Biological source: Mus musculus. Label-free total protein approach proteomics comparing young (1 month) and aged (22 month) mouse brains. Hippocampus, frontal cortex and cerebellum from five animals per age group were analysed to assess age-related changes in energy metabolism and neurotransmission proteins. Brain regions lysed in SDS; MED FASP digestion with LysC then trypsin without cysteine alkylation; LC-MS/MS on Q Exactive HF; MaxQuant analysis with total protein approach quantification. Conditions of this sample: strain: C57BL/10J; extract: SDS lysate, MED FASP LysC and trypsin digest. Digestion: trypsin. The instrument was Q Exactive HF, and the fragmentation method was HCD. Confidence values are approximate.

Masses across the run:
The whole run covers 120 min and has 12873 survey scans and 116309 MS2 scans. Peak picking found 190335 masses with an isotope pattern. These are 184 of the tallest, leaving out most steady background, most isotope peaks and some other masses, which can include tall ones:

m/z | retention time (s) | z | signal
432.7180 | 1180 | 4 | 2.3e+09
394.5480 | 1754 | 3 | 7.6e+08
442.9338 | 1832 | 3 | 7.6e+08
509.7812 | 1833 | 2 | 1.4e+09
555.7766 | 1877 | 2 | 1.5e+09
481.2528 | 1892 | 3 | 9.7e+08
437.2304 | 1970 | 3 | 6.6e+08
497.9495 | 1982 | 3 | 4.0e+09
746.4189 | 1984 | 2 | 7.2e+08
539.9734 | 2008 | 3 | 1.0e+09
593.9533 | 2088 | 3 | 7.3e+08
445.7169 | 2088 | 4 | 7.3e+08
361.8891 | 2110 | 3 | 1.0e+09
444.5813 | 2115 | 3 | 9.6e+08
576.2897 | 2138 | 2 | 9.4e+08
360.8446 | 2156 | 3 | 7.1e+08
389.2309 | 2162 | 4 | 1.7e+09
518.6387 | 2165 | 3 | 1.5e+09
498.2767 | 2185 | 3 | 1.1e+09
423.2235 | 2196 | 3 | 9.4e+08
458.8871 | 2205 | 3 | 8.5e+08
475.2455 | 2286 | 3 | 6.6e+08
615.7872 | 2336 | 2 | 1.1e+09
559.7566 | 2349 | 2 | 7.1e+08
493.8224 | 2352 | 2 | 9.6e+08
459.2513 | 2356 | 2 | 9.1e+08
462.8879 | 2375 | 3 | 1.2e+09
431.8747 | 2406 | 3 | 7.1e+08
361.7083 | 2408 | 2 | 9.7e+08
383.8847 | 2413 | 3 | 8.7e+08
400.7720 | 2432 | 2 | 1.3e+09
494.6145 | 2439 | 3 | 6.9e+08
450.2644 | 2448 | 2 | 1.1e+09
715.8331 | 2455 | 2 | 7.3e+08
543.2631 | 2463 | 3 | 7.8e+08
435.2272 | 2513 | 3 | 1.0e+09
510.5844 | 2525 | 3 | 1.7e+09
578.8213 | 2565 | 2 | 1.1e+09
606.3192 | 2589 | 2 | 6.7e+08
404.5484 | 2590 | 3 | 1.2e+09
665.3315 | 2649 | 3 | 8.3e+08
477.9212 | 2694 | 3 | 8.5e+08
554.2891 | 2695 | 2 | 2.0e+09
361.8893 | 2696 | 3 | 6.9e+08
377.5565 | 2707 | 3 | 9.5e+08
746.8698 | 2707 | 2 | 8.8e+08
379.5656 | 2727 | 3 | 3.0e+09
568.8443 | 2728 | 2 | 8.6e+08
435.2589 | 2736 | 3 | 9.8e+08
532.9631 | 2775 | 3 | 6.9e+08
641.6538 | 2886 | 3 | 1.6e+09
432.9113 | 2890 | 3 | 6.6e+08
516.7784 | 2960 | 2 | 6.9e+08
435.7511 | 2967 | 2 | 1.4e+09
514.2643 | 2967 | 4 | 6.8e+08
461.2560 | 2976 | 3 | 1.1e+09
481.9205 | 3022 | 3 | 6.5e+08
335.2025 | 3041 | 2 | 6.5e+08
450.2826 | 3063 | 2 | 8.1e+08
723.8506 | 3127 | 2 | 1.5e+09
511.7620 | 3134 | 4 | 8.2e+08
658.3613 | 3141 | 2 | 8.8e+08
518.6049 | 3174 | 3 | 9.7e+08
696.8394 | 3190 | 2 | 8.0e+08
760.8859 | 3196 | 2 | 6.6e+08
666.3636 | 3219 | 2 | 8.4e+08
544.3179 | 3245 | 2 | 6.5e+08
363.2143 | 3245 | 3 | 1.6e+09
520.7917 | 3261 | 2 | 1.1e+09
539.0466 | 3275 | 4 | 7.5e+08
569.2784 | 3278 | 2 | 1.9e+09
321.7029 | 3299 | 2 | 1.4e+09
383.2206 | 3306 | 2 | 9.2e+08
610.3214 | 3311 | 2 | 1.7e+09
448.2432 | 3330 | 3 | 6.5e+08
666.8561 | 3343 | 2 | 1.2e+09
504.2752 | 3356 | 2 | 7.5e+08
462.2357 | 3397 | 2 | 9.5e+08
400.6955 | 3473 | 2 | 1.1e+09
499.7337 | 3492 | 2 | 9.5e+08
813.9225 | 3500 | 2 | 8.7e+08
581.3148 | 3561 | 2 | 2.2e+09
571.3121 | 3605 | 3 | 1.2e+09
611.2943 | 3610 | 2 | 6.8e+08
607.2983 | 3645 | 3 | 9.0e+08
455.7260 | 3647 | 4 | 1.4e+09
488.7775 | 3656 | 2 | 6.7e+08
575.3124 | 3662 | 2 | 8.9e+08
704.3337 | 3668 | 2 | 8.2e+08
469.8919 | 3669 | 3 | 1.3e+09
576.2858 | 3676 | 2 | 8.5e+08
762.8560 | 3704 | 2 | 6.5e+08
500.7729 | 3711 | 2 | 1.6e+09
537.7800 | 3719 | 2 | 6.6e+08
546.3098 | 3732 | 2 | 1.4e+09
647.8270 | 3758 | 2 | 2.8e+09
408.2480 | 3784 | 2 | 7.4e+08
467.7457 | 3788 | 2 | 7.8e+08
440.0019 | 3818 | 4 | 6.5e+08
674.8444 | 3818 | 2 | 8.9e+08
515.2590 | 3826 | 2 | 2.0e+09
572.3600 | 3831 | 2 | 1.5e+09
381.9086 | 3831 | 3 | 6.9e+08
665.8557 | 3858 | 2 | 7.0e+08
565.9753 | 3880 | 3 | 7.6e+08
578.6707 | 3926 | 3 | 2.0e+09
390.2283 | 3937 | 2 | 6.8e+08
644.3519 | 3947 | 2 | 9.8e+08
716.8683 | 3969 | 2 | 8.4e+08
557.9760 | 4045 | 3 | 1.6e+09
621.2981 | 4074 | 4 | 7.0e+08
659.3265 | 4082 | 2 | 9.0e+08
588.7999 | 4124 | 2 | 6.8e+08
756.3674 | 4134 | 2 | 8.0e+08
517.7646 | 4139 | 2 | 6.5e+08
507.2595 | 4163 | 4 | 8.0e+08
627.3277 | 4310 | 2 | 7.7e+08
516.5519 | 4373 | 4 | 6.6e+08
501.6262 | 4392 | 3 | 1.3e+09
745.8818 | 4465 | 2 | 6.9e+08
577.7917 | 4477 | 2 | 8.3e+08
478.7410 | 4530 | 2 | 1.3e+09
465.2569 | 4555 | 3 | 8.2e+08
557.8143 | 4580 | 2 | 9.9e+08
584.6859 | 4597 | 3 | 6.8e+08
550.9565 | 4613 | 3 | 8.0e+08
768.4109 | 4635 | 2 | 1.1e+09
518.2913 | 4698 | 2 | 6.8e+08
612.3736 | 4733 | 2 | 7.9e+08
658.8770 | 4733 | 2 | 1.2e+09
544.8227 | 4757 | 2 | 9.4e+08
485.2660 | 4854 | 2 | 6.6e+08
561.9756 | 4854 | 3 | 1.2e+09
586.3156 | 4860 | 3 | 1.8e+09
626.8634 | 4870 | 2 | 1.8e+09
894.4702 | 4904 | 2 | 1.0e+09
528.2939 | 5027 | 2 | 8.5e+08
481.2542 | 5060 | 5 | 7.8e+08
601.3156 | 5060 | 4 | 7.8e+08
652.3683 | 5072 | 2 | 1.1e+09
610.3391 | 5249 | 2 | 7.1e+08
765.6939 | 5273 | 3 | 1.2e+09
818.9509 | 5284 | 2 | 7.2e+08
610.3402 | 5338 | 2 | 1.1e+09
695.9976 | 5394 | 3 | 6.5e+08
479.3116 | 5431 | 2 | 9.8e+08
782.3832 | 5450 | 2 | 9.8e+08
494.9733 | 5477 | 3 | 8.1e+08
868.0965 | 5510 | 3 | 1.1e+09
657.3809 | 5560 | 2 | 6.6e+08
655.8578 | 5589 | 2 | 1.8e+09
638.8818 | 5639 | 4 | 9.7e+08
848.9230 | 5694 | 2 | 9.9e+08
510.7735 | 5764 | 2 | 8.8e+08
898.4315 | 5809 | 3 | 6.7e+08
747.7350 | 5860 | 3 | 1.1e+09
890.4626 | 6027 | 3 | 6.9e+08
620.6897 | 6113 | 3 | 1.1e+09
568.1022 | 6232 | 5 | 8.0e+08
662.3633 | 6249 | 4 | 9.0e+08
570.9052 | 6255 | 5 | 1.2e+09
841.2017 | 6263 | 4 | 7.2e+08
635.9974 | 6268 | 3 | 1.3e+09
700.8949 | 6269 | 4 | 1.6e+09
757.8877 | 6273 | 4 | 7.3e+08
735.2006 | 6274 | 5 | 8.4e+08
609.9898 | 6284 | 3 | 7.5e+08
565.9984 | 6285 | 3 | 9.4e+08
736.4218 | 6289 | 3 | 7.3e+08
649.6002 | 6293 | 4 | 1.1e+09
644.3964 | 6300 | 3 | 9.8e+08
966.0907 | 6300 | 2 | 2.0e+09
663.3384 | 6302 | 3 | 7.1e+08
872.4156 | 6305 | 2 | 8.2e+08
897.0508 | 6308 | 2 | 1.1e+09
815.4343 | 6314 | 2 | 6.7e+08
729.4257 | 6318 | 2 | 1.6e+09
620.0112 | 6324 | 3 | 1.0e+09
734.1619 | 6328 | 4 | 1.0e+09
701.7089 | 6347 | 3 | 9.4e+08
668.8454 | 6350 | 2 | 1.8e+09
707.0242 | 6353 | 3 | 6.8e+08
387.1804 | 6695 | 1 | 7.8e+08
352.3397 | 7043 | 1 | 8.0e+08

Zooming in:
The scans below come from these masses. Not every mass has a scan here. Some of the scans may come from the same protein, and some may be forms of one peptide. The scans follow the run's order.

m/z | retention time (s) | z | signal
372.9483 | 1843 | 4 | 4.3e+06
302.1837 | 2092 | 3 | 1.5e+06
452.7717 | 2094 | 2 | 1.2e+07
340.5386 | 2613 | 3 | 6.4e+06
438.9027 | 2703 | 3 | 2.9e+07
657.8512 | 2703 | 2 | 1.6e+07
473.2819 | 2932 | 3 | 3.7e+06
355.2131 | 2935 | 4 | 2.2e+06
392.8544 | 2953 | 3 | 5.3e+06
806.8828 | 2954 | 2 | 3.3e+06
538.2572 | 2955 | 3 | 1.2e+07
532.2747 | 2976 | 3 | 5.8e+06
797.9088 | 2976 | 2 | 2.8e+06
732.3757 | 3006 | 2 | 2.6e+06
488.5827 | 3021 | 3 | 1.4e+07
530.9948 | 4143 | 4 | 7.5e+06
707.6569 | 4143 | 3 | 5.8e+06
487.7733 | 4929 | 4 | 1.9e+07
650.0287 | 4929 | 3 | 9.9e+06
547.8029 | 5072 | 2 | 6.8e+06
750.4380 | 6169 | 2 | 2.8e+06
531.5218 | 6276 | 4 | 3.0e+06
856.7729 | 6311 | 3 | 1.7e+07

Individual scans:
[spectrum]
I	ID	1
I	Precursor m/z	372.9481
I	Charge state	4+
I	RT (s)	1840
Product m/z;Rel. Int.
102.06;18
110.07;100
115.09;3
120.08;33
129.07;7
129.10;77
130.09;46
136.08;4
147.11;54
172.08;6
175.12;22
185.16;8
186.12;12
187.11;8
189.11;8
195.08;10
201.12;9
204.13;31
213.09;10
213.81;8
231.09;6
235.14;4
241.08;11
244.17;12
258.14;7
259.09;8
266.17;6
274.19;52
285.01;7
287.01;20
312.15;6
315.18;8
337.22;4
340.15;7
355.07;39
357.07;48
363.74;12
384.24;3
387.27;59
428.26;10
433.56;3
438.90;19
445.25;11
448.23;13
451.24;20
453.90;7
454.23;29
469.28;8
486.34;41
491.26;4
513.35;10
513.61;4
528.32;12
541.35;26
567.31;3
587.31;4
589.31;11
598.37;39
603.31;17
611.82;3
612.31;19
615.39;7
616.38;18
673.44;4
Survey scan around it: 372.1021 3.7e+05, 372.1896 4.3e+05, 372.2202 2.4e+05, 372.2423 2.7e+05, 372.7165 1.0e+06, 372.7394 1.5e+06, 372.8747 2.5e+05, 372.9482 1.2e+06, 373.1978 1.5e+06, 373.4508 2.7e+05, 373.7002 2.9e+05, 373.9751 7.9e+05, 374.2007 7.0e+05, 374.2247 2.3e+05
Fragment ions: imm(H) at 110.07; y(1)-H2O at 129.10; y(1) at 147.11; y(1)-NH3 at 130.09; imm(F) at 120.08; y(10)+++ at 451.24; imm(E) at 102.06; b(10)+++ at 448.23; y(2)-H2O at 258.14; y(4)++ at 266.17
Ranking: {"HWRTTFERVEK": "40%"}
Source protein: Alpha-mannosidase 2C1 (Man2c1, Q91W89), if the peptide is right

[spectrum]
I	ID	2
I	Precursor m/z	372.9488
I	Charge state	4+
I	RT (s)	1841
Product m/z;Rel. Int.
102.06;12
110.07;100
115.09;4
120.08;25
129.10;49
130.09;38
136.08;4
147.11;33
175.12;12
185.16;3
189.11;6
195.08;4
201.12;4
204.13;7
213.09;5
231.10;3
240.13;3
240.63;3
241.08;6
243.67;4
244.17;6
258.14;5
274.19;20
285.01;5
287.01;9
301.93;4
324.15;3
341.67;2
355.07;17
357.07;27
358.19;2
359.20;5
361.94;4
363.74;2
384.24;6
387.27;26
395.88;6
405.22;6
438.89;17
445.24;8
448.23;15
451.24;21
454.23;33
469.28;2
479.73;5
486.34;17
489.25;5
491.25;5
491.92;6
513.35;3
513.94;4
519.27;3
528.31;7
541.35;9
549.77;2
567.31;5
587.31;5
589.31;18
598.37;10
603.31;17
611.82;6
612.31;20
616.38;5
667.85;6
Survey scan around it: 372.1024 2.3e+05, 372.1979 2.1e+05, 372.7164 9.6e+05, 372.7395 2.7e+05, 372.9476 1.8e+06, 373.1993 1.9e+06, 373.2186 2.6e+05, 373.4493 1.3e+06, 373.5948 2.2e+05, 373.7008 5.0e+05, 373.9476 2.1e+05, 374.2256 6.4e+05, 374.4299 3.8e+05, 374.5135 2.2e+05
Fragment ions: imm(H) at 110.07; y(1)-H2O at 129.10; y(1)-NH3 at 130.09; y(1) at 147.11; imm(F) at 120.08; y(10)+++ at 451.24; b(10)+++ at 448.23; imm(E) at 102.06; y(10)-NH3++ at 667.85; b(9)+++ at 405.22; y(2)-H2O at 258.14; b(7)++ at 479.73; b(3)++ at 240.63; b(2) at 324.15; b(5)++ at 341.67
Ranking: {"HWRTTFERVEK": "99%"}
Source protein: Alpha-mannosidase 2C1 (Man2c1, Q91W89)

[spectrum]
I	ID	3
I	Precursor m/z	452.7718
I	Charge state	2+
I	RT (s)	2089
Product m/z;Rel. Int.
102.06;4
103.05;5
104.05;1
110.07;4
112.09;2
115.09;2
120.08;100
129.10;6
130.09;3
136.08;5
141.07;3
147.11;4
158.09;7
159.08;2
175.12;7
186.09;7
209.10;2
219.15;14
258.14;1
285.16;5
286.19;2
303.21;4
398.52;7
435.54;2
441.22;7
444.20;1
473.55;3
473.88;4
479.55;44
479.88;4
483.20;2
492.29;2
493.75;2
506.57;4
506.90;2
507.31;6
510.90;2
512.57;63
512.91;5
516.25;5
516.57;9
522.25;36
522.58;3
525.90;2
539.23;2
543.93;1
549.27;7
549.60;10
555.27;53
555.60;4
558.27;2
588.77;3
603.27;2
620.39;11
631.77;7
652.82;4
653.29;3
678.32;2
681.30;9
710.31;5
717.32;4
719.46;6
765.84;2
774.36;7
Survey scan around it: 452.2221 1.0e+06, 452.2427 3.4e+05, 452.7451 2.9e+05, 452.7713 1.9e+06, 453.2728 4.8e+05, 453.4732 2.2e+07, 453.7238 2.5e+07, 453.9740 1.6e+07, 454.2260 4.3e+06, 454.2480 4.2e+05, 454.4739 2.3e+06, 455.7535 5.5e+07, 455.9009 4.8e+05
Fragment ions: imm(F) at 120.08; y(5) at 620.39; a(2) at 158.09; b(2) at 186.09; y(1)-H2O at 129.10; y(6) at 719.46; y(4) at 507.31; b(3) at 285.16; y(1) at 147.11; y(2) at 303.21; y(1)-NH3 at 130.09; imm(R-NH3) at 112.09; y(2)-NH3 at 286.19
Ranking: {"NAVLGFRK": "98%"}
Source protein: D-amino-acid oxidase (Dao, P18894)

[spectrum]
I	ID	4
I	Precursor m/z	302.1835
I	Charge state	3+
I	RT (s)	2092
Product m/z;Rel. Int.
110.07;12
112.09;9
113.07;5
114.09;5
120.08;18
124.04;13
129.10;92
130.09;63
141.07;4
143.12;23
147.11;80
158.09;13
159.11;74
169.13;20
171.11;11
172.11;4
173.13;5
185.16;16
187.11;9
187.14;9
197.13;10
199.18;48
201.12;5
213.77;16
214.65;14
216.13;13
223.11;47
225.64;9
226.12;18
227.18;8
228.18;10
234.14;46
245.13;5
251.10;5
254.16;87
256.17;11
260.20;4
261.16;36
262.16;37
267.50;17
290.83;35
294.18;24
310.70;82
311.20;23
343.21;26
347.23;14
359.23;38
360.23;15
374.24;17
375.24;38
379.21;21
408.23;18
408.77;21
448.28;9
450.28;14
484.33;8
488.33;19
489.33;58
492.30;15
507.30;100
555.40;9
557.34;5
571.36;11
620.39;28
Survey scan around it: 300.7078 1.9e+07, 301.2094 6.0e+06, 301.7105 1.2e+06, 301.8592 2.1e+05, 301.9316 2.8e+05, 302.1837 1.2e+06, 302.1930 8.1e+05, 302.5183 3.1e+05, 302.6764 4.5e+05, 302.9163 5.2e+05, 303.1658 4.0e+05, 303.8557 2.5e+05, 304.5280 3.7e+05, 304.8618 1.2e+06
The same neutral mass as scan 3, in a different charge state and at about the same time. Recurring here: that scan's y(1), y(4) and y(5).
Fragment ions: y(4) at 507.30; y(1)-H2O at 129.10; y(4)++ at 254.16; y(5)++ at 310.70; y(1) at 147.11; y(1)-NH3 at 130.09; y(5) at 620.39; imm(F) at 120.08; y(6)++ at 360.23; y(3) at 450.28; a(2) at 158.09; imm(R-NH3) at 112.09; y(3)++ at 225.64
Ranking: {"NAVLGFRK": "98%"}
Source protein: D-amino-acid oxidase (Dao, P18894)

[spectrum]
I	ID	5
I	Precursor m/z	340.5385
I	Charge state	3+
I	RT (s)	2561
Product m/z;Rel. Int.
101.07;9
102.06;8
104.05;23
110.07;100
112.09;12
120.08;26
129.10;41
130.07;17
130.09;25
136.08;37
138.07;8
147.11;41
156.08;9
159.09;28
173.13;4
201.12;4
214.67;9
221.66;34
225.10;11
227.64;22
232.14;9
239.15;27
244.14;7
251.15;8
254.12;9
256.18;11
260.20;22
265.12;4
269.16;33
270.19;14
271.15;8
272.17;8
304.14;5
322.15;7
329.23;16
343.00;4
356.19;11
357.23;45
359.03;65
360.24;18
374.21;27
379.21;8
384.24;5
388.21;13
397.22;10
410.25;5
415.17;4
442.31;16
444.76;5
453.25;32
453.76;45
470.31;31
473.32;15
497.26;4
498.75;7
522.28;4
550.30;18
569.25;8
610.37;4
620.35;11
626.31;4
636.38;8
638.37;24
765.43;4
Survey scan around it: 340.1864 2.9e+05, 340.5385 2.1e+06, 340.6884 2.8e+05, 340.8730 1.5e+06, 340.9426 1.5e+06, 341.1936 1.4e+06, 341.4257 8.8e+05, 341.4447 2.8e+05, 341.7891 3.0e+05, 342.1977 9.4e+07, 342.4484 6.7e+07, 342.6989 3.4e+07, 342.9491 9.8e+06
Fragment ions: imm(H) at 110.07; b(3) at 357.23; y(8)++ at 453.76; y(2) at 269.16; y(4) at 453.25; b(4) at 470.31; y(5) at 550.30; a(4) at 442.31; a(3) at 329.23; imm(R-NH3) at 112.09; y(3) at 356.19; y(2)-H2O at 251.15; internal PSH at 322.15; b(8)++ at 444.76; y(7)++ at 410.25; internal PSH-H2O at 304.14; a(2) at 173.13; b(2) at 201.12
Ranking: {"LSRLPPSHL": "99%"}
Source protein: D-amino-acid oxidase (Dao, P18894)

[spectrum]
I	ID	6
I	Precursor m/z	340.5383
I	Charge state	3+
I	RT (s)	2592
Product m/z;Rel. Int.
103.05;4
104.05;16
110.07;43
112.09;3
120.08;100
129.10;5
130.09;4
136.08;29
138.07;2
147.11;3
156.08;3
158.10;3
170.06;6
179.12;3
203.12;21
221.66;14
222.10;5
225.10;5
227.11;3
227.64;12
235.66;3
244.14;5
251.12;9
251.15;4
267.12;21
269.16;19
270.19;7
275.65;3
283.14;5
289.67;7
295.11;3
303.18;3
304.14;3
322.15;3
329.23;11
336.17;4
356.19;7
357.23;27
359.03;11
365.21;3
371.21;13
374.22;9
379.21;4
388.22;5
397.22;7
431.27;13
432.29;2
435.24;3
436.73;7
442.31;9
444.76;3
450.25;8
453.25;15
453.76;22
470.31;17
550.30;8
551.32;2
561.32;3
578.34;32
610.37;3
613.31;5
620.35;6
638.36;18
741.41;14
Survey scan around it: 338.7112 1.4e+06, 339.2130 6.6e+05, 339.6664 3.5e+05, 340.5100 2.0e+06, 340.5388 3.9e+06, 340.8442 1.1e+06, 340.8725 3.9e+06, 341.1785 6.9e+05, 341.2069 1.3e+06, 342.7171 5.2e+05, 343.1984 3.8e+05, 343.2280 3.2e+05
Same precursor as scan 5. The peaks in common include that scan's b(3), b(4), b(8)++, y(2), y(3), y(4), y(5) and y(8)++.
Fragment ions: imm(H) at 110.07; b(3) at 357.23; y(8)++ at 453.76; y(2) at 269.16; b(4) at 470.31; y(4) at 453.25; a(3) at 329.23; a(4) at 442.31; y(5) at 550.30; y(3) at 356.19; y(2)-H2O at 251.15; b(4)++ at 235.66; b(8)++ at 444.76; y(5)++ at 275.65; internal PSH-H2O at 304.14; b(3)++ at 179.12; imm(R-NH3) at 112.09; internal PSH at 322.15; y(4)-H2O at 435.24
Ranking: {"LSRLPPSHL": "99%"}
Source protein: D-amino-acid oxidase (Dao, P18894)

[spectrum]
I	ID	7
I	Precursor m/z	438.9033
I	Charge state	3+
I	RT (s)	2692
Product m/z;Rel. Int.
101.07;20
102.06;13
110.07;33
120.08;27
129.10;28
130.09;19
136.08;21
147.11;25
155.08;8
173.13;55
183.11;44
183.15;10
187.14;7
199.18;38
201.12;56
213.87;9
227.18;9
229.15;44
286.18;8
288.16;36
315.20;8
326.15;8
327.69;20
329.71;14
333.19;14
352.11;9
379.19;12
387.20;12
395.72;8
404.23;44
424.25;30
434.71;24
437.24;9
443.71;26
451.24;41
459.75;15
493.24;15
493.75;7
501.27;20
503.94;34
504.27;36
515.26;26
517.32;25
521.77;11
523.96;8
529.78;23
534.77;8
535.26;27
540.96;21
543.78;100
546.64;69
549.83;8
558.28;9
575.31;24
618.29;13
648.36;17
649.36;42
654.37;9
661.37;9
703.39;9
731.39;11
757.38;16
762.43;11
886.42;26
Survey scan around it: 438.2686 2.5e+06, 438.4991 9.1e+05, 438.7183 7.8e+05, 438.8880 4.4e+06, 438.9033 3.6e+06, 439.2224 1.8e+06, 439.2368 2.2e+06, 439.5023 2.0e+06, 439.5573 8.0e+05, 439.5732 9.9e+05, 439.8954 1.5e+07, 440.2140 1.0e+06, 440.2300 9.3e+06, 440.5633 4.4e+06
Fragment ions: b(9)++ at 543.78; y(2) at 229.15; b(7)++ at 451.24; b(4)++ at 288.16; b(9)-NH3++ at 535.26; imm(F) at 120.08; b(8)++ at 515.26; b(4) at 575.31; imm(Q) at 101.07; b(6)++ at 387.20; b(4)-NH3 at 558.28; y(3) at 286.18; b(9)-H2O++ at 534.77
Ranking: {"RRFDPTQQGPI": "98%"}
Source protein: Disintegrin and metalloproteinase domain-containing protein 23 (Adam23, Q9R1V7)
Another precursor seems to contribute: EVTVECHIAGTR, 3+, precursor 438.89. Ions: y(3) at 333.19; y(4) at 404.23; y(6) at 654.37; y(7) at 757.38; y(8) at 886.42

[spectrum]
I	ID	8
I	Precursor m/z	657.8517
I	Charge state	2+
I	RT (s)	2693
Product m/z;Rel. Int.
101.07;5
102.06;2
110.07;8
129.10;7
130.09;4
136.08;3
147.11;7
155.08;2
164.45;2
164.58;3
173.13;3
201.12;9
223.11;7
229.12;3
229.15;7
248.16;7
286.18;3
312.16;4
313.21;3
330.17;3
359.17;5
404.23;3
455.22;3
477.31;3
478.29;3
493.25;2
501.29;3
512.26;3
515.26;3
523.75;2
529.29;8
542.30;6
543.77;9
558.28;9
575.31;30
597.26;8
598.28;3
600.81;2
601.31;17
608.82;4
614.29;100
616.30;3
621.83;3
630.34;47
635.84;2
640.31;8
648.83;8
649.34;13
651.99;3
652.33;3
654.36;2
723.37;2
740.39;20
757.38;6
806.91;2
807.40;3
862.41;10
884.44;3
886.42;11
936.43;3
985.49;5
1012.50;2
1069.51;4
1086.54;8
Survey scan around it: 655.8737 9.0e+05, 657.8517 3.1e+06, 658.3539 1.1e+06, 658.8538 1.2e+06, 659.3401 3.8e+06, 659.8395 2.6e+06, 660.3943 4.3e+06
Same neutral mass as scan 7, in a different charge state and at about the same time. Shared peaks include scan 7's b(4), b(8)++, b(9)++, y(2) and y(3).
Fragment ions: b(4) at 575.31; y(7) at 740.39; p-NH3++ at 649.34; b(9)++ at 543.77; b(4)-NH3 at 558.28; b(9) at 1086.54; y(2) at 229.15; y(5) at 542.30; imm(Q) at 101.07; b(9)-NH3 at 1069.51; internal PTQQ at 455.22; b(7)-NH3 at 884.44; b(8)++ at 515.26; b(2) at 313.21; y(3) at 286.18; b(8)-NH3 at 1012.50; y(7)-NH3 at 723.37
Ranking: {"RRFDPTQQGPI": "99%"}
Source protein: Disintegrin and metalloproteinase domain-containing protein 23 (Adam23, Q9R1V7)

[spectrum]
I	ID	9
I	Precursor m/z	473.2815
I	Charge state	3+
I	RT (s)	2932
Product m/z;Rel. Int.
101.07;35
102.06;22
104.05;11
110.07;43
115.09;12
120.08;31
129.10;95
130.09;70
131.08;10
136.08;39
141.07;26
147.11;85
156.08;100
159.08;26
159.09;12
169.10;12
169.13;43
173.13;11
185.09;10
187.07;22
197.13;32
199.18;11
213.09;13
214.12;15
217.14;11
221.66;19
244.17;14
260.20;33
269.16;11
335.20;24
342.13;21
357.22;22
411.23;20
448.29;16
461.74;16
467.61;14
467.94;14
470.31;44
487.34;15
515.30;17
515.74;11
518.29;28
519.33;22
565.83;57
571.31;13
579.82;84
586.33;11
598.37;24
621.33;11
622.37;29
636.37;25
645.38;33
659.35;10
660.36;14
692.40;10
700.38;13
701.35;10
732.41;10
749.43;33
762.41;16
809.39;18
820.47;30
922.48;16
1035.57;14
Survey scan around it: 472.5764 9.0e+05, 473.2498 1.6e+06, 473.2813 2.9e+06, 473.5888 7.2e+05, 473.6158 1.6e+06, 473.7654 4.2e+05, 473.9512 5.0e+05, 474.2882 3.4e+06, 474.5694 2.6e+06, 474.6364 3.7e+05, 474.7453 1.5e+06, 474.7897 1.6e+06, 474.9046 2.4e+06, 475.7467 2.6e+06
Fragment ions: y(1)-H2O at 129.10; y(1) at 147.11; b(10)++ at 579.82; y(1)-NH3 at 130.09; b(4) at 470.31; imm(Q) at 101.07; y(6) at 749.43; y(2) at 260.20; imm(F) at 120.08; y(7) at 820.47; b(11)++ at 636.37; b(6)++ at 335.20; b(5) at 598.37; imm(E) at 102.06; b(3) at 357.22; b(9)++ at 515.30; p-NH3+++ M+1 at 467.94; p-NH3+++ at 467.61; b(10)-NH3++ at 571.31; y(6)-NH3 at 732.41
Ranking: {"SRLLQAGFRELK": "99%"}
Source protein: Aspartyl aminopeptidase (Dnpep, Q9Z2W0)

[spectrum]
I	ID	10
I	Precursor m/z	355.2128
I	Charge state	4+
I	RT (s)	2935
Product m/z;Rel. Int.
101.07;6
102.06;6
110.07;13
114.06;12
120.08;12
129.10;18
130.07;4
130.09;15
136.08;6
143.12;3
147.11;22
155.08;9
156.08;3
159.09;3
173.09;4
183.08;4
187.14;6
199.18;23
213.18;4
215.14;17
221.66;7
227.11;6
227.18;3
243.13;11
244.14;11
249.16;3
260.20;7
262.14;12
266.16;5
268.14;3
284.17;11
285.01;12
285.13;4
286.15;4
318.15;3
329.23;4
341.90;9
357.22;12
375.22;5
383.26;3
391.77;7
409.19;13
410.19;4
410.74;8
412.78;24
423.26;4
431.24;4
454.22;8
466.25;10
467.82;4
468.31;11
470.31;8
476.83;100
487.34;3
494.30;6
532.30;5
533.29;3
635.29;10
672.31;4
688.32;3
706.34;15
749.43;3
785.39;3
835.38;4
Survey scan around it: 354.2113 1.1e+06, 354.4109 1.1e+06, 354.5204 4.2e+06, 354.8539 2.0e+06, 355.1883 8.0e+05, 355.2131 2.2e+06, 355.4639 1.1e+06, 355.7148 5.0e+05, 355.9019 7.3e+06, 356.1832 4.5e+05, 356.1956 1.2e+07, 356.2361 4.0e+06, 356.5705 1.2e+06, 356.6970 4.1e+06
Same neutral mass as scan 9, at another charge and at about the same time. Shared peaks include that scan's b(3), b(4), y(1), y(2) and y(6).
Fragment ions: y(1) at 147.11; y(1)-H2O at 129.10; y(1)-NH3 at 130.09; b(3) at 357.22; imm(F) at 120.08; b(2) at 244.14; y(8)-NH3++ at 466.25; b(4) at 470.31; y(7)++ at 410.74; y(2) at 260.20; imm(E) at 102.06; imm(Q) at 101.07; b(2)-NH3 at 227.11; y(6)++ at 375.22; a(3) at 329.23; y(6) at 749.43
Ranking: {"SRLLQAGFRELK": "99%"}
Source protein: Aspartyl aminopeptidase (Dnpep, Q9Z2W0)

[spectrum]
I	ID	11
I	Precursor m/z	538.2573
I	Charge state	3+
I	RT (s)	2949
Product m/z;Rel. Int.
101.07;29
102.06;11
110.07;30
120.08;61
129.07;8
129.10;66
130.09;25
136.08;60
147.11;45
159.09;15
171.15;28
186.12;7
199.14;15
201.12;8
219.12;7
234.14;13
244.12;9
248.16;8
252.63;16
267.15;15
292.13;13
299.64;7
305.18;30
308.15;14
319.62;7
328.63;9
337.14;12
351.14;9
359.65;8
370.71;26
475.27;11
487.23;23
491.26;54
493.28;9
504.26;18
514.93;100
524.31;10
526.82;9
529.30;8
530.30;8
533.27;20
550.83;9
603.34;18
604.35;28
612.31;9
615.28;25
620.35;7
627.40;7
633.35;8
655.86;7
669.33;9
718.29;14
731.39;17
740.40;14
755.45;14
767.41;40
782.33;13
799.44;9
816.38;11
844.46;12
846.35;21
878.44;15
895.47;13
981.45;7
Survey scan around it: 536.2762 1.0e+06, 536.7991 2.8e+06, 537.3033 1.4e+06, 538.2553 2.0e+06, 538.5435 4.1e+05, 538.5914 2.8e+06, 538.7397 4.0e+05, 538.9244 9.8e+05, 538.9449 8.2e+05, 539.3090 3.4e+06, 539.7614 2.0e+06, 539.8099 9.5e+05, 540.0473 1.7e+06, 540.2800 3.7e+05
Fragment ions: y(1)-H2O at 129.10; imm(Y) at 136.08; y(4) at 491.26; y(1) at 147.11; y(6) at 767.41; y(3) at 305.18; imm(Q) at 101.07; y(5) at 604.35; y(1)-NH3 at 130.09; b(5) at 615.28; b(4) at 487.23; b(7) at 846.35; y(7)-NH3 at 878.44; imm(W) at 159.09; b(6) at 718.29; b(5)++ at 308.15; y(7) at 895.47; b(6)-NH3++ at 351.14; b(4)++ at 244.12; b(6)++ at 359.65; y(2) at 248.16; y(8)-NH3 at 981.45; b(5)-NH3++ at 299.64
Ranking: {"TRDNQCQYIWGTK": "99%"}
Source protein: Disintegrin and metalloproteinase domain-containing protein 23 (Adam23, Q9R1V7)

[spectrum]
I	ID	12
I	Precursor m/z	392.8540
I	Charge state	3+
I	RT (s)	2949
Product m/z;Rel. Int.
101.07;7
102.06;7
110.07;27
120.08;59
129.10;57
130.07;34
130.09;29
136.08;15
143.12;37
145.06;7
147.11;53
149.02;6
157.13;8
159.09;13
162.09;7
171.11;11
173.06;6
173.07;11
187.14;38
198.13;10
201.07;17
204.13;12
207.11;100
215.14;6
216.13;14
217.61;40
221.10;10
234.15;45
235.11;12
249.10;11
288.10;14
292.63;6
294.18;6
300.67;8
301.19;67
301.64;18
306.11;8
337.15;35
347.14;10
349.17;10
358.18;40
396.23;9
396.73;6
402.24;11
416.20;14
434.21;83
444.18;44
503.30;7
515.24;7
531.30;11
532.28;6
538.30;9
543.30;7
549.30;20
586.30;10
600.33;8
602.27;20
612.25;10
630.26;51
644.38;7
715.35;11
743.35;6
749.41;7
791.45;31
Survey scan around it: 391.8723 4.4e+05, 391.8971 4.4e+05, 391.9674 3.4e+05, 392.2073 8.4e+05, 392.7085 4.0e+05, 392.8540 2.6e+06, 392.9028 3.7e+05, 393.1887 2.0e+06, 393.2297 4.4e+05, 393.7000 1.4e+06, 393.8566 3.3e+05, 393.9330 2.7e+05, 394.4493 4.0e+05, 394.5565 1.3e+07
Fragment ions: y(4) at 434.21; y(1)-H2O at 129.10; y(1) at 147.11; b(5) at 630.26; y(2) at 234.15; b(4) at 444.18; y(6)-H2O++ at 358.18; y(4)++ at 217.61; y(3) at 337.15; y(1)-NH3 at 130.09; a(5) at 602.27; internal PCS at 288.10; y(4)-H2O at 416.20; y(2)-H2O at 216.13; imm(W) at 159.09; a(6) at 715.35; b(5)-H2O at 612.25; a(2) at 145.06; b(6) at 743.35; b(2) at 173.06
Ranking: {"DGDRWIPCSK": "99%"}
Source protein: Disintegrin and metalloproteinase domain-containing protein 23 (Adam23, Q9R1V7)

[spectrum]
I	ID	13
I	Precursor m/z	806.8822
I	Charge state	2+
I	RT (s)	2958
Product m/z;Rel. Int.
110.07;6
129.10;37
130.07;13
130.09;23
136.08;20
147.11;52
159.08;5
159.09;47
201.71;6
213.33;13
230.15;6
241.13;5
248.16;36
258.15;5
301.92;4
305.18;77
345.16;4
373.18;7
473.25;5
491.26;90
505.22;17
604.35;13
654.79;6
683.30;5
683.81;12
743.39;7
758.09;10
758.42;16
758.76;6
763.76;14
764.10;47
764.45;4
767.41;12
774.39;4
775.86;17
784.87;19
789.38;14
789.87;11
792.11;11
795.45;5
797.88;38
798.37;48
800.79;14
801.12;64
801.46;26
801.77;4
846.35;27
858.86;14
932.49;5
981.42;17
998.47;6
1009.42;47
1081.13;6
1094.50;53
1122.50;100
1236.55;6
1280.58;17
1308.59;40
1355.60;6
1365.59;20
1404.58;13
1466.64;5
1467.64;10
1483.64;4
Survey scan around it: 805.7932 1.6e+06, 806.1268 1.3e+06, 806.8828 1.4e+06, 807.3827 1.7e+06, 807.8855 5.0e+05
Same neutral mass as scan 11, at another charge and at about the same time. Shared peaks include that scan's b(7), y(1), y(2), y(3), y(4), y(5) and y(6).
Fragment ions: b(9) at 1122.50; y(4) at 491.26; y(3) at 305.18; a(9) at 1094.50; y(1) at 147.11; p-NH3++ at 798.37; b(8) at 1009.42; imm(W) at 159.09; b(10) at 1308.59; p-H2O++ at 797.88; y(1)-H2O at 129.10; y(2) at 248.16; b(7) at 846.35; y(1)-NH3 at 130.09; b(11) at 1365.59; imm(Y) at 136.08; b(8)++ at 505.22; a(8) at 981.42; a(10) at 1280.58; y(5) at 604.35; y(6) at 767.41; b(3) at 373.18; b(10)++ at 654.79; y(8) at 998.47; y(11) at 1355.60; y(2)-H2O at 230.15; b(2)-NH3 at 241.13; b(11)++ at 683.30; b(12) at 1466.64; b(2) at 258.15; y(4)-H2O at 473.25; internal GT at 159.08; internal WGT at 345.16
Ranking: {"TRDNQCQYIWGTK": "99%"}
Source protein: Disintegrin and metalloproteinase domain-containing protein 23 (Adam23, Q9R1V7)

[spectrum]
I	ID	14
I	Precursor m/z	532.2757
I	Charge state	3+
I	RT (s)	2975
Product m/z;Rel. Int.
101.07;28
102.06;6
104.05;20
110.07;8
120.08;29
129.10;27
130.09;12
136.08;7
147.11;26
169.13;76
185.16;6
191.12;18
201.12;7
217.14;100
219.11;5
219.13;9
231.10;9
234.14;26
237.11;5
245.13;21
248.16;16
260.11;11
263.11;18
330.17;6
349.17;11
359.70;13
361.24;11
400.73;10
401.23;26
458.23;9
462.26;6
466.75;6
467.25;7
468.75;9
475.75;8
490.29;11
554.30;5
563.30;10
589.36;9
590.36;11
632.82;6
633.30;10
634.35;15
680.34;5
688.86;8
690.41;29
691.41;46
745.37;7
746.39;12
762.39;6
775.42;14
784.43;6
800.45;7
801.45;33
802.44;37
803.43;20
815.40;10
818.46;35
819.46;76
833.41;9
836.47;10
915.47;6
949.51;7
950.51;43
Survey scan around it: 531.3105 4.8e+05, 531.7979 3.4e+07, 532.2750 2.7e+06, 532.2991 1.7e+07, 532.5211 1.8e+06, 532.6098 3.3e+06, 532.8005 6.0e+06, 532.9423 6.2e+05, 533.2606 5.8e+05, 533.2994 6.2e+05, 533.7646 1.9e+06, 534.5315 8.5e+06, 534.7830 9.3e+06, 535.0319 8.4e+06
Fragment ions: imm(F) at 120.08; imm(Q) at 101.07; y(1)-H2O at 129.10; y(2) at 234.14; y(1) at 147.11; a(2) at 191.12; y(6) at 634.35; y(1)-NH3 at 130.09; b(6) at 746.39; y(3) at 349.17; b(7)-H2O at 815.40; y(5) at 563.30; b(5) at 633.30; b(7) at 833.41; y(12)++ at 688.86; y(7)-NH3 at 745.37; internal ELS at 330.17; imm(E) at 102.06; y(7) at 762.39; y(4) at 462.26; y(12)-NH3++ at 680.34; b(2) at 219.11
Ranking: {"AFERELSQATIDSK": "99%"}
Source protein: Phospholipase A-2-activating protein (Plaa, P27612)
Another precursor seems to contribute: IMQTVEITK, 2+, precursor 531.80. Ions: b(2) at 245.13; y(2) at 248.16; y(3) at 361.24; y(4) at 490.29; y(5) at 589.36; y(7) at 818.46; y(8) at 949.51

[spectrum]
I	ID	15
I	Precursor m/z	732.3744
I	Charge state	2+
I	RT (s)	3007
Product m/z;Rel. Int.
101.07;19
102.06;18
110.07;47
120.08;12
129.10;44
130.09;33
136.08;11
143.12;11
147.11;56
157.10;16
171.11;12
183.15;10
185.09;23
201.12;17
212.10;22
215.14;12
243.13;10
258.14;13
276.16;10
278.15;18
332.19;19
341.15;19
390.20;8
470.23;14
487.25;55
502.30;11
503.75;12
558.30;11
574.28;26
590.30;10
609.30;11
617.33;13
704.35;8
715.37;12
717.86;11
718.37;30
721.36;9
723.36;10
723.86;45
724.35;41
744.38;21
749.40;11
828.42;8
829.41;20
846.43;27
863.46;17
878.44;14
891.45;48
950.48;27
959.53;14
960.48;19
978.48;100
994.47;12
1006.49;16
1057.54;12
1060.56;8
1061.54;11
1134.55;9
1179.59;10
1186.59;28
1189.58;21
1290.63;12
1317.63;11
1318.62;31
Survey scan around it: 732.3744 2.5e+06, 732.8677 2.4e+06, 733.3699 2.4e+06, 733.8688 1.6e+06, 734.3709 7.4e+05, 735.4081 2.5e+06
Fragment ions: y(8)-NH3 at 978.48; y(1) at 147.11; p-NH3++ at 723.86; y(1)-H2O at 129.10; y(1)-NH3 at 130.09; b(11) at 1186.59; y(2) at 278.15; imm(E) at 102.06; imm(F) at 120.08; b(2) at 171.11; b(10) at 1057.54; b(12) at 1317.63; a(2) at 143.12; p-H2O++ at 723.36; y(10) at 1179.59; y(10)++ at 590.30
Ranking: {"AVNPSRGVFEEMK": "90%"}
Source protein: Disintegrin and metalloproteinase domain-containing protein 23 (Adam23, Q9R1V7)
Another precursor seems to contribute: NRTVSWFSPNEK, 2+, precursor 732.87. Ions: y(2) at 276.16; y(3) at 390.20; y(4) at 487.25; b(5) at 558.30; y(5) at 574.28; y(6) at 721.36; b(6) at 744.38; b(7) at 891.45; y(8) at 994.47; b(10) at 1189.58; b(11) at 1318.62

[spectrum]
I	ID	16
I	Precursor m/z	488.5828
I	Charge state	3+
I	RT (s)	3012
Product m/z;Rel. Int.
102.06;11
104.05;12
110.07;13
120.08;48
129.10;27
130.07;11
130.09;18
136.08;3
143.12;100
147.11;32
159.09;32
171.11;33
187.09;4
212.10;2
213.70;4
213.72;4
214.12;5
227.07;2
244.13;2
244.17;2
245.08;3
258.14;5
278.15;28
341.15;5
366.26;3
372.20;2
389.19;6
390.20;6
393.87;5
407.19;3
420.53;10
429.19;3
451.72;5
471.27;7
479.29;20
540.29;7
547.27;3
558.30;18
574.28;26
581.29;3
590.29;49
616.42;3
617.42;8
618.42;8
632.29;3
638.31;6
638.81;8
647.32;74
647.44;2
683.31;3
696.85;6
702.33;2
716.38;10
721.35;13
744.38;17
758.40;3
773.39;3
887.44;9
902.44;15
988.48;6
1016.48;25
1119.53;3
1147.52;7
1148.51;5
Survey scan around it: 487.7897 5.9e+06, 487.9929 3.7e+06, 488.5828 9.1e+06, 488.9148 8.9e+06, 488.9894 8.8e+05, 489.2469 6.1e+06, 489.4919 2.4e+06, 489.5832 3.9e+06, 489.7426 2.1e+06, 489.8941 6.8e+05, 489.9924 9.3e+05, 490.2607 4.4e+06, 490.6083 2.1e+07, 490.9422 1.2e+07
The same neutral mass as scan 15, in a different charge state and at about the same time. Shared peaks include that scan's b(2), y(1), y(2) and y(10)++.
Fragment ions: a(2) at 143.12; y(11)++ at 647.32; y(10)++ at 590.29; imm(F) at 120.08; b(2) at 171.11; y(1) at 147.11; y(2) at 278.15; y(1)-H2O at 129.10; y(1)-NH3 at 130.09; imm(M) at 104.05; imm(E) at 102.06; y(11)-NH3++ at 638.81; y(12)++ at 696.85; y(3)-H2O at 389.19; y(11)-H2O++ at 638.31; y(10)+++ at 393.87; internal VN at 214.12; y(5) at 683.31; y(3) at 407.19; y(10)-H2O++ at 581.29; internal NP at 212.10
Ranking: {"AVNPSRGVFEEMK": "99%"}
Source protein: Disintegrin and metalloproteinase domain-containing protein 23 (Adam23, Q9R1V7)
Another precursor seems to contribute: NRTVSWFSPNEK, 3+, precursor 488.91. Ions: b(3) at 372.20; y(3) at 390.20; b(4) at 471.27; b(5) at 558.30; y(5) at 574.28; y(6) at 721.35; b(6) at 744.38

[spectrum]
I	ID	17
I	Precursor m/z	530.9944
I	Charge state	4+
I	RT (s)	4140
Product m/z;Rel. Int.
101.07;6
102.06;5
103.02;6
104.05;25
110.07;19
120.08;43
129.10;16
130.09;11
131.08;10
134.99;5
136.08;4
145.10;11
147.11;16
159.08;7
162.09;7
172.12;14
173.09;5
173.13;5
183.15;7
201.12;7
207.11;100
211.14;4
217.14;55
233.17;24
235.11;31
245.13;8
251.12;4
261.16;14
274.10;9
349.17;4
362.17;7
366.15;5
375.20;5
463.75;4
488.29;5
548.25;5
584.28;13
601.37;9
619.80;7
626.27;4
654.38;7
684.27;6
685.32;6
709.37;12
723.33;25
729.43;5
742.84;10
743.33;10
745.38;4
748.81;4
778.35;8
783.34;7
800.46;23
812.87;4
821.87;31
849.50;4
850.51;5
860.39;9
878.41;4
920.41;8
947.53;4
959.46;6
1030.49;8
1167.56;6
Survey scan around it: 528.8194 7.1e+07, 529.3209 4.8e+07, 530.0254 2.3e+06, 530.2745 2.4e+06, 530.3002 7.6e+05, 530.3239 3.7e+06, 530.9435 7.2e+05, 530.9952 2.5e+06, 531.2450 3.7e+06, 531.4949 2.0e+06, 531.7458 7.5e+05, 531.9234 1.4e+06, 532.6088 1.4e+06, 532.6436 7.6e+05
Fragment ions: a(2) at 207.11; internal MI-CO at 217.14; imm(F) at 120.08; y(15)++ at 821.87; b(2) at 235.11; imm(M) at 104.05; y(6) at 723.33; imm(H) at 110.07; y(1)-H2O at 129.10; y(1) at 147.11; y(10)++ at 584.28; y(1)-NH3 at 130.09; internal SA-CO at 131.08; y(13)++ M+1 at 743.33; y(13)++ at 742.84; y(7) at 860.39; internal SAD at 274.10; y(9) at 1030.49; y(14)++ at 778.35; internal MI at 245.13; internal SA at 159.08; y(11)++ at 619.80; y(6)++ at 362.17; internal IS at 201.12; y(10) at 1167.56; y(12)++ at 685.32; y(8) at 959.46; b(3) at 366.15; internal IS-CO at 173.13; y(15)+++ at 548.25; imm(Y) at 136.08; y(5) at 626.27; y(16)++ at 878.41; y(3) at 349.17; y(15)-H2O++ at 812.87
Ranking: {"SFMISADMAHAVHPNYSDK": "99%"}
Source protein: Aspartyl aminopeptidase (Dnpep, Q9Z2W0)

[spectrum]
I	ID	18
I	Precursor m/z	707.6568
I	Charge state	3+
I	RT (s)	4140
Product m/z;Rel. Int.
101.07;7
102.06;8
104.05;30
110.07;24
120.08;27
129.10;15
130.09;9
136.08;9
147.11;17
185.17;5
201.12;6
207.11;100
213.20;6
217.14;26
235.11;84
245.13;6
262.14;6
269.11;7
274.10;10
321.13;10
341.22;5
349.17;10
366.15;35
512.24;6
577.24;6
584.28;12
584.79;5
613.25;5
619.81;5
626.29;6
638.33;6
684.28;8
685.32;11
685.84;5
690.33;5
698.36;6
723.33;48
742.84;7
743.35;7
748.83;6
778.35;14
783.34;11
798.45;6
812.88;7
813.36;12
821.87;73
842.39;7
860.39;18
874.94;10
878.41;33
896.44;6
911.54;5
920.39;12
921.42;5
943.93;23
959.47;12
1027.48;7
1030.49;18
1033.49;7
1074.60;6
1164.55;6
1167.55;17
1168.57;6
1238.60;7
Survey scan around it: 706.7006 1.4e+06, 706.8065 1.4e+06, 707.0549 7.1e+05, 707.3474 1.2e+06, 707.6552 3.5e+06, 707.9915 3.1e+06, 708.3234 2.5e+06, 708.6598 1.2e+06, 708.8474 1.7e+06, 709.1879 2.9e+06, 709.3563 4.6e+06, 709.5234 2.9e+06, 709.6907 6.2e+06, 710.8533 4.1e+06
Same neutral mass as scan 17, in a different charge state and at about the same time. Shared peaks include scan 17's y(10), y(10)++, y(11)++, y(12)++, y(13)++, y(14)++, y(15)++ and y(16)++.
Fragment ions: a(2) at 207.11; b(2) at 235.11; y(15)++ at 821.87; y(6) at 723.33; b(3) at 366.15; y(16)++ at 878.41; imm(M) at 104.05; imm(F) at 120.08; internal MI-CO at 217.14; imm(H) at 110.07; y(17)++ at 943.93; y(7) at 860.39; y(9) at 1030.49; y(10) at 1167.55; y(1) at 147.11; y(1)-H2O at 129.10; y(14)++ at 778.35; y(15)-NH3++ at 813.36; y(8) at 959.47; y(10)++ at 584.28; y(12)++ at 685.32; y(3) at 349.17; internal SAD at 274.10; imm(Y) at 136.08; y(1)-NH3 at 130.09; y(15)-H2O++ at 812.88; y(13)++ M+1 at 743.35; y(11) at 1238.60; y(7)-H2O at 842.39; y(13)++ at 742.84; y(4) at 512.24; internal MI at 245.13; internal IS at 201.12; y(2) at 262.14; b(17)-H2O++ at 921.42; y(11)++ at 619.81
Ranking: {"SFMISADMAHAVHPNYSDK": "99%"}
Source protein: Aspartyl aminopeptidase (Dnpep, Q9Z2W0)

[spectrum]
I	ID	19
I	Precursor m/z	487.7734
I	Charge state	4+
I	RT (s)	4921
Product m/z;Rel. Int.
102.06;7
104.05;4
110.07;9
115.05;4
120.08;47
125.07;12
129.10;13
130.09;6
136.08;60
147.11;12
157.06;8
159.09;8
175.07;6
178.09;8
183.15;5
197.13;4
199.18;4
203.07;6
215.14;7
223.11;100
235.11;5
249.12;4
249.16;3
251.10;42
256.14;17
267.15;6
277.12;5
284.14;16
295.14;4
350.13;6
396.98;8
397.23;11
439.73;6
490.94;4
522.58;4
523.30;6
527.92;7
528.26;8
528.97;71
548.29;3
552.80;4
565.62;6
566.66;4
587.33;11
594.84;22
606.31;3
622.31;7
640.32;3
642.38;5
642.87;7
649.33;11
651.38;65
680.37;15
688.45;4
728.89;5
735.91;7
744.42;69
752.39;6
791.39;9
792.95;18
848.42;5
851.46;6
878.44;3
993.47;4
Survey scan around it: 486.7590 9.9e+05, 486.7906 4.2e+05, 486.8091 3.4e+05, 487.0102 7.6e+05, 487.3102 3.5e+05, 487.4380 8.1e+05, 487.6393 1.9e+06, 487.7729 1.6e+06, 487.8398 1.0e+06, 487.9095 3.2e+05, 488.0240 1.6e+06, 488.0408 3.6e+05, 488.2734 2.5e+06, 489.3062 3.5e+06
Fragment ions: a(2) at 223.11; y(13)+++ at 528.97; y(12)++ at 744.42; y(11)++ at 651.38; imm(Y) at 136.08; b(2) at 251.10; y(10)++ at 594.84; y(13)++ at 792.95; internal PW-CO at 256.14; internal PW at 284.14; y(1)-H2O at 129.10; y(1) at 147.11; internal LPW at 397.23; y(13)++++ at 396.98; imm(W) at 159.09; y(11)-NH3++ at 642.87; y(12)-NH3++ at 735.91; internal LT at 215.14; imm(E) at 102.06; y(1)-NH3 at 130.09; y(11)-H2O++ at 642.38; y(14)+++ at 566.66; internal LT-H2O at 197.13
Ranking: {"SYLPWLTERLTERGVK": "90%"}
Source protein: D-amino-acid oxidase (Dao, P18894)

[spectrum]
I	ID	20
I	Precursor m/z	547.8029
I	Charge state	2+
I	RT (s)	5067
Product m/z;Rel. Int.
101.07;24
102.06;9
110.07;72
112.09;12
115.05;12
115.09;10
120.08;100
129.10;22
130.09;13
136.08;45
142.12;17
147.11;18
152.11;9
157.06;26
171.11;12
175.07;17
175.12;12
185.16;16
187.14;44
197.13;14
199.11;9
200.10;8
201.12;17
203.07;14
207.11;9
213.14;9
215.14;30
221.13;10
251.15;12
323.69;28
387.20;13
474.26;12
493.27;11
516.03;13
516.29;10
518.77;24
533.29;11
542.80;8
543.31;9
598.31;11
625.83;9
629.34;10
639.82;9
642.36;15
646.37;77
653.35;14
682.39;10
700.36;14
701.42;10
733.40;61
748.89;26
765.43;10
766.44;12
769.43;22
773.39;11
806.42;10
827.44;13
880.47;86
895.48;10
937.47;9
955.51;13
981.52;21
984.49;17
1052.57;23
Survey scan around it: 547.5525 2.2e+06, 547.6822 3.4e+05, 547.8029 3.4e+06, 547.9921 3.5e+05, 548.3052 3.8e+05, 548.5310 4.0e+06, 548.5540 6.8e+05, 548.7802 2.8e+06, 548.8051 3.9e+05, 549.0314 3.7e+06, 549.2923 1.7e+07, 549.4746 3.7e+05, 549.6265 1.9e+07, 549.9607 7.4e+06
Fragment ions: imm(F) at 120.08; y(7) at 880.47; y(5) at 646.37; y(6) at 733.40; a(2) at 187.14; b(2) at 215.14; y(5)++ at 323.69; imm(Q) at 101.07; y(8) at 981.52; b(2)-H2O at 197.13; imm(R-NH3) at 112.09; y(1) at 175.12; y(5)-NH3 at 629.34
Ranking: {"LTFSPFQVR": "85%"}
Source protein: Alpha-mannosidase 2C1 (Man2c1, Q91W89)

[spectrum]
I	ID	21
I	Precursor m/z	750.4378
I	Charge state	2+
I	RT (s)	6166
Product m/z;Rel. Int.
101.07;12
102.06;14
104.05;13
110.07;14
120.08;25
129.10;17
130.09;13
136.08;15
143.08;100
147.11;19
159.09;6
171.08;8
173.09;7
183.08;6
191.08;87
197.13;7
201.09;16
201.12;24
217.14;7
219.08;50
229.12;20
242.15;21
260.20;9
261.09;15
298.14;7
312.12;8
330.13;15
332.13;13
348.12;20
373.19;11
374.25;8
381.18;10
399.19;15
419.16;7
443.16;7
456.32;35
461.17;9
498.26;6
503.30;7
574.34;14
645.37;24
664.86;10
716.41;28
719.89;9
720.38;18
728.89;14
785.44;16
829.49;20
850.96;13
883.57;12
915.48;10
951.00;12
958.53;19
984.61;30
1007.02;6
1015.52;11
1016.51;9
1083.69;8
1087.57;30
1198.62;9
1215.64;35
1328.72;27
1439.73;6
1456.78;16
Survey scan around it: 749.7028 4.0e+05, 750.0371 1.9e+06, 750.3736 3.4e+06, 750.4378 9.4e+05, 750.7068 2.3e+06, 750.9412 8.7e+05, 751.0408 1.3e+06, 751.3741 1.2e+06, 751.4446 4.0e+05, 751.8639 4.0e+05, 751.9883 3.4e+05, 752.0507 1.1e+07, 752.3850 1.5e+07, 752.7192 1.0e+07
Fragment ions: y(4) at 456.32; y(9) at 984.61; a(2) at 201.12; b(2) at 229.12; y(1) at 147.11; y(1)-H2O at 129.10; b(4)-H2O at 399.19; y(1)-NH3 at 130.09; imm(Q) at 101.07; y(8) at 883.57; y(2) at 260.20; y(10) at 1083.69; b(3)-H2O at 298.14; b(5)-H2O at 498.26
Ranking: {"DLSTVTSLQVPVLK": "99%"}
Source protein: Serine/threonine-protein phosphatase 2A 55 kDa regulatory subunit B gamma isoform (Ppp2r2c, Q8BG02)

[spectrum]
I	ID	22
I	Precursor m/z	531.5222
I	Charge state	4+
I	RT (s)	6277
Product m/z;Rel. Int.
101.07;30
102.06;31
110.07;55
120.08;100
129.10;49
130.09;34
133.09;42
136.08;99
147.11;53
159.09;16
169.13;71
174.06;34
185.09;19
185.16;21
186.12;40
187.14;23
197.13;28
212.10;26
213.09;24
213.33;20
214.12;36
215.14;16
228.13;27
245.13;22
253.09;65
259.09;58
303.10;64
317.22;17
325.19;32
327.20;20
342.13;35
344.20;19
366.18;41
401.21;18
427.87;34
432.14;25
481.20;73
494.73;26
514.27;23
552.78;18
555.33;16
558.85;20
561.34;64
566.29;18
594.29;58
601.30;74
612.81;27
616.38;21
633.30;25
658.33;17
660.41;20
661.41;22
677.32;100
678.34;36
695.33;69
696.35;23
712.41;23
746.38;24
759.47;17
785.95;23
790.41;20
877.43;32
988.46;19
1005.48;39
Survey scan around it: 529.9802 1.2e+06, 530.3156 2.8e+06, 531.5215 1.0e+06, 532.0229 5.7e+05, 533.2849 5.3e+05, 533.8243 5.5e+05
Fragment ions: b(6)-H2O at 677.32; imm(F) at 120.08; y(10)++ at 601.30; b(4) at 481.20; internal PV-CO at 169.13; b(6) at 695.33; b(2) at 253.09; b(5) at 594.29; imm(H) at 110.07; y(1) at 147.11; y(1)-H2O at 129.10; b(3) at 366.18; y(8) at 1005.48; y(1)-NH3 at 130.09; y(7) at 877.43; internal INP at 325.19; imm(Q) at 101.07; internal PV at 197.13; internal IN at 228.13; y(8)-NH3++ at 494.73; internal NP at 212.10; y(5) at 633.30; y(6) at 746.38; internal IT-CO at 187.14; b(7)-H2O at 790.41; y(8)-NH3 at 988.46; a(5) at 566.29; y(10)+++ at 401.21; y(9)++ at 552.78; y(11)++ at 658.33; internal IT at 215.14
Ranking: {"DHIDITINPVQMLHDFSK": "99%"}
Source protein: Disintegrin and metalloproteinase domain-containing protein 23 (Adam23, Q9R1V7)

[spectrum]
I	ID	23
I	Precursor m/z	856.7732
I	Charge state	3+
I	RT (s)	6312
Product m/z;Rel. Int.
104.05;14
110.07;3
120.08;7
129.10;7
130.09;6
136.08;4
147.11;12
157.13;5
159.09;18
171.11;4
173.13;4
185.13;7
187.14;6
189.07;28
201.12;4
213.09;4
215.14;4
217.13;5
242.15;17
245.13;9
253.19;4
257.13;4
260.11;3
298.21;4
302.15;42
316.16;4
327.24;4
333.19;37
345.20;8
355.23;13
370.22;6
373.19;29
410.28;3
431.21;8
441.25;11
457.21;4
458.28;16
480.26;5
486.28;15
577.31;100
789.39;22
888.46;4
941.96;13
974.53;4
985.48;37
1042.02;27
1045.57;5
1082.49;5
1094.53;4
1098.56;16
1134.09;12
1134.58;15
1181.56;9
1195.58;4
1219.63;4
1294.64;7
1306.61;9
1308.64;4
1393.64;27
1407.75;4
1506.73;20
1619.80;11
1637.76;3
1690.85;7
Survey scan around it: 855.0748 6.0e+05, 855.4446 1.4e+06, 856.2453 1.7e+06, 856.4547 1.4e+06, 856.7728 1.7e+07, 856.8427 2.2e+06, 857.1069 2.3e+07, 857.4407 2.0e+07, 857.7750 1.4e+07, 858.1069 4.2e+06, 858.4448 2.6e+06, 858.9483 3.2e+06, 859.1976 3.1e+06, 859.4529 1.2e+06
Fragment ions: y(4) at 577.31; b(3) at 302.15; y(16)++ at 985.48; y(2) at 333.19; b(4) at 373.19; b(2) at 189.07; y(17)++ at 1042.02; y(6) at 789.39; imm(W) at 159.09; internal GLA at 242.15; y(18)++ at 1098.56; a(5) at 458.28; b(5) at 486.28; imm(M) at 104.05; internal GLAL at 355.23; y(15)++ at 941.96; y(1) at 147.11; internal PF at 245.13; a(4) at 345.20; internal PFW at 431.21; internal LA at 185.13; imm(F) at 120.08; y(1)-H2O at 129.10; y(1)-NH3 at 130.09; internal PF-CO at 217.13; internal LA-CO at 157.13; y(3) at 480.26; internal PD at 213.09; internal PDPF at 457.21; internal GL at 171.11; internal LAL at 298.21; internal IS at 201.12; y(2)-NH3 at 316.16; imm(Y) at 136.08; y(7) at 888.46; internal IS-CO at 173.13
Ranking: {"MGLALISGYNLFRDEVPDPFWK": "99%"}
Source protein: D-amino-acid oxidase (Dao, P18894)

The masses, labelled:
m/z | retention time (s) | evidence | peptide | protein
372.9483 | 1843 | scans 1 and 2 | HWRTTFERVEK | Man2c1
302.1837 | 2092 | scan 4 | NAVLGFRK | Dao
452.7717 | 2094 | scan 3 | NAVLGFRK | Dao
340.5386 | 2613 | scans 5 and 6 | LSRLPPSHL | Dao
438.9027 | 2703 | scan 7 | RRFDPTQQGPI | Adam23
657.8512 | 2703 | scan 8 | RRFDPTQQGPI | Adam23
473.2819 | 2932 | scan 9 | SRLLQAGFRELK | Dnpep
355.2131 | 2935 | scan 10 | SRLLQAGFRELK | Dnpep
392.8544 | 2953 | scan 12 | DGDRWIPCSK | Adam23
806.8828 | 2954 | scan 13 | TRDNQCQYIWGTK | Adam23
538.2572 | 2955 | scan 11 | TRDNQCQYIWGTK | Adam23
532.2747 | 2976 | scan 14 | AFERELSQATIDSK | Plaa
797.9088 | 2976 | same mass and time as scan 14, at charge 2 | AFERELSQATIDSK | Plaa
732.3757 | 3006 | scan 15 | AVNPSRGVFEEMK | Adam23
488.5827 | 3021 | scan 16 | AVNPSRGVFEEMK | Adam23
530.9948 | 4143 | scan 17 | SFMISADMAHAVHPNYSDK | Dnpep
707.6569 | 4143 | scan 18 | SFMISADMAHAVHPNYSDK | Dnpep
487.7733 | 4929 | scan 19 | SYLPWLTERLTERGVK | Dao
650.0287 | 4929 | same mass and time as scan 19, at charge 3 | SYLPWLTERLTERGVK | Dao
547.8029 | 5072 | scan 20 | LTFSPFQVR | Man2c1
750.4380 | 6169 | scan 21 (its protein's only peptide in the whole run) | DLSTVTSLQVPVLK | Ppp2r2c (rests on one peptide)
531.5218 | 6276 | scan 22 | DHIDITINPVQMLHDFSK | Adam23
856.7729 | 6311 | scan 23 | MGLALISGYNLFRDEVPDPFWK | Dao

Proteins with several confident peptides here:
- Scans 2 and 20: 2 peptides of Alpha-mannosidase 2C1 (Man2c1, Q91W89). These scans cover residues 9-19 and 1020-1028 of its 1039 residues. Scan 1 may belong here too.
- Scans 3, 4, 5, 6, 19 and 23: 4 peptides of D-amino-acid oxidase (Dao, P18894). These scans cover residues 86-115, 142-157 and 337-345 of its 345 residues.
- Scans 7, 8, 11, 12, 13, 15, 16 and 22: 5 peptides of Disintegrin and metalloproteinase domain-containing protein 23 (Adam23, Q9R1V7). These scans cover residues 284-296, 354-371, 603-615, 640-649 and 819-829 of its 829 residues.
- Scans 9, 10, 17 and 18: 2 peptides of Aspartyl aminopeptidase (Dnpep, Q9Z2W0). These scans cover residues 38-49 and 338-356 of its 473 residues.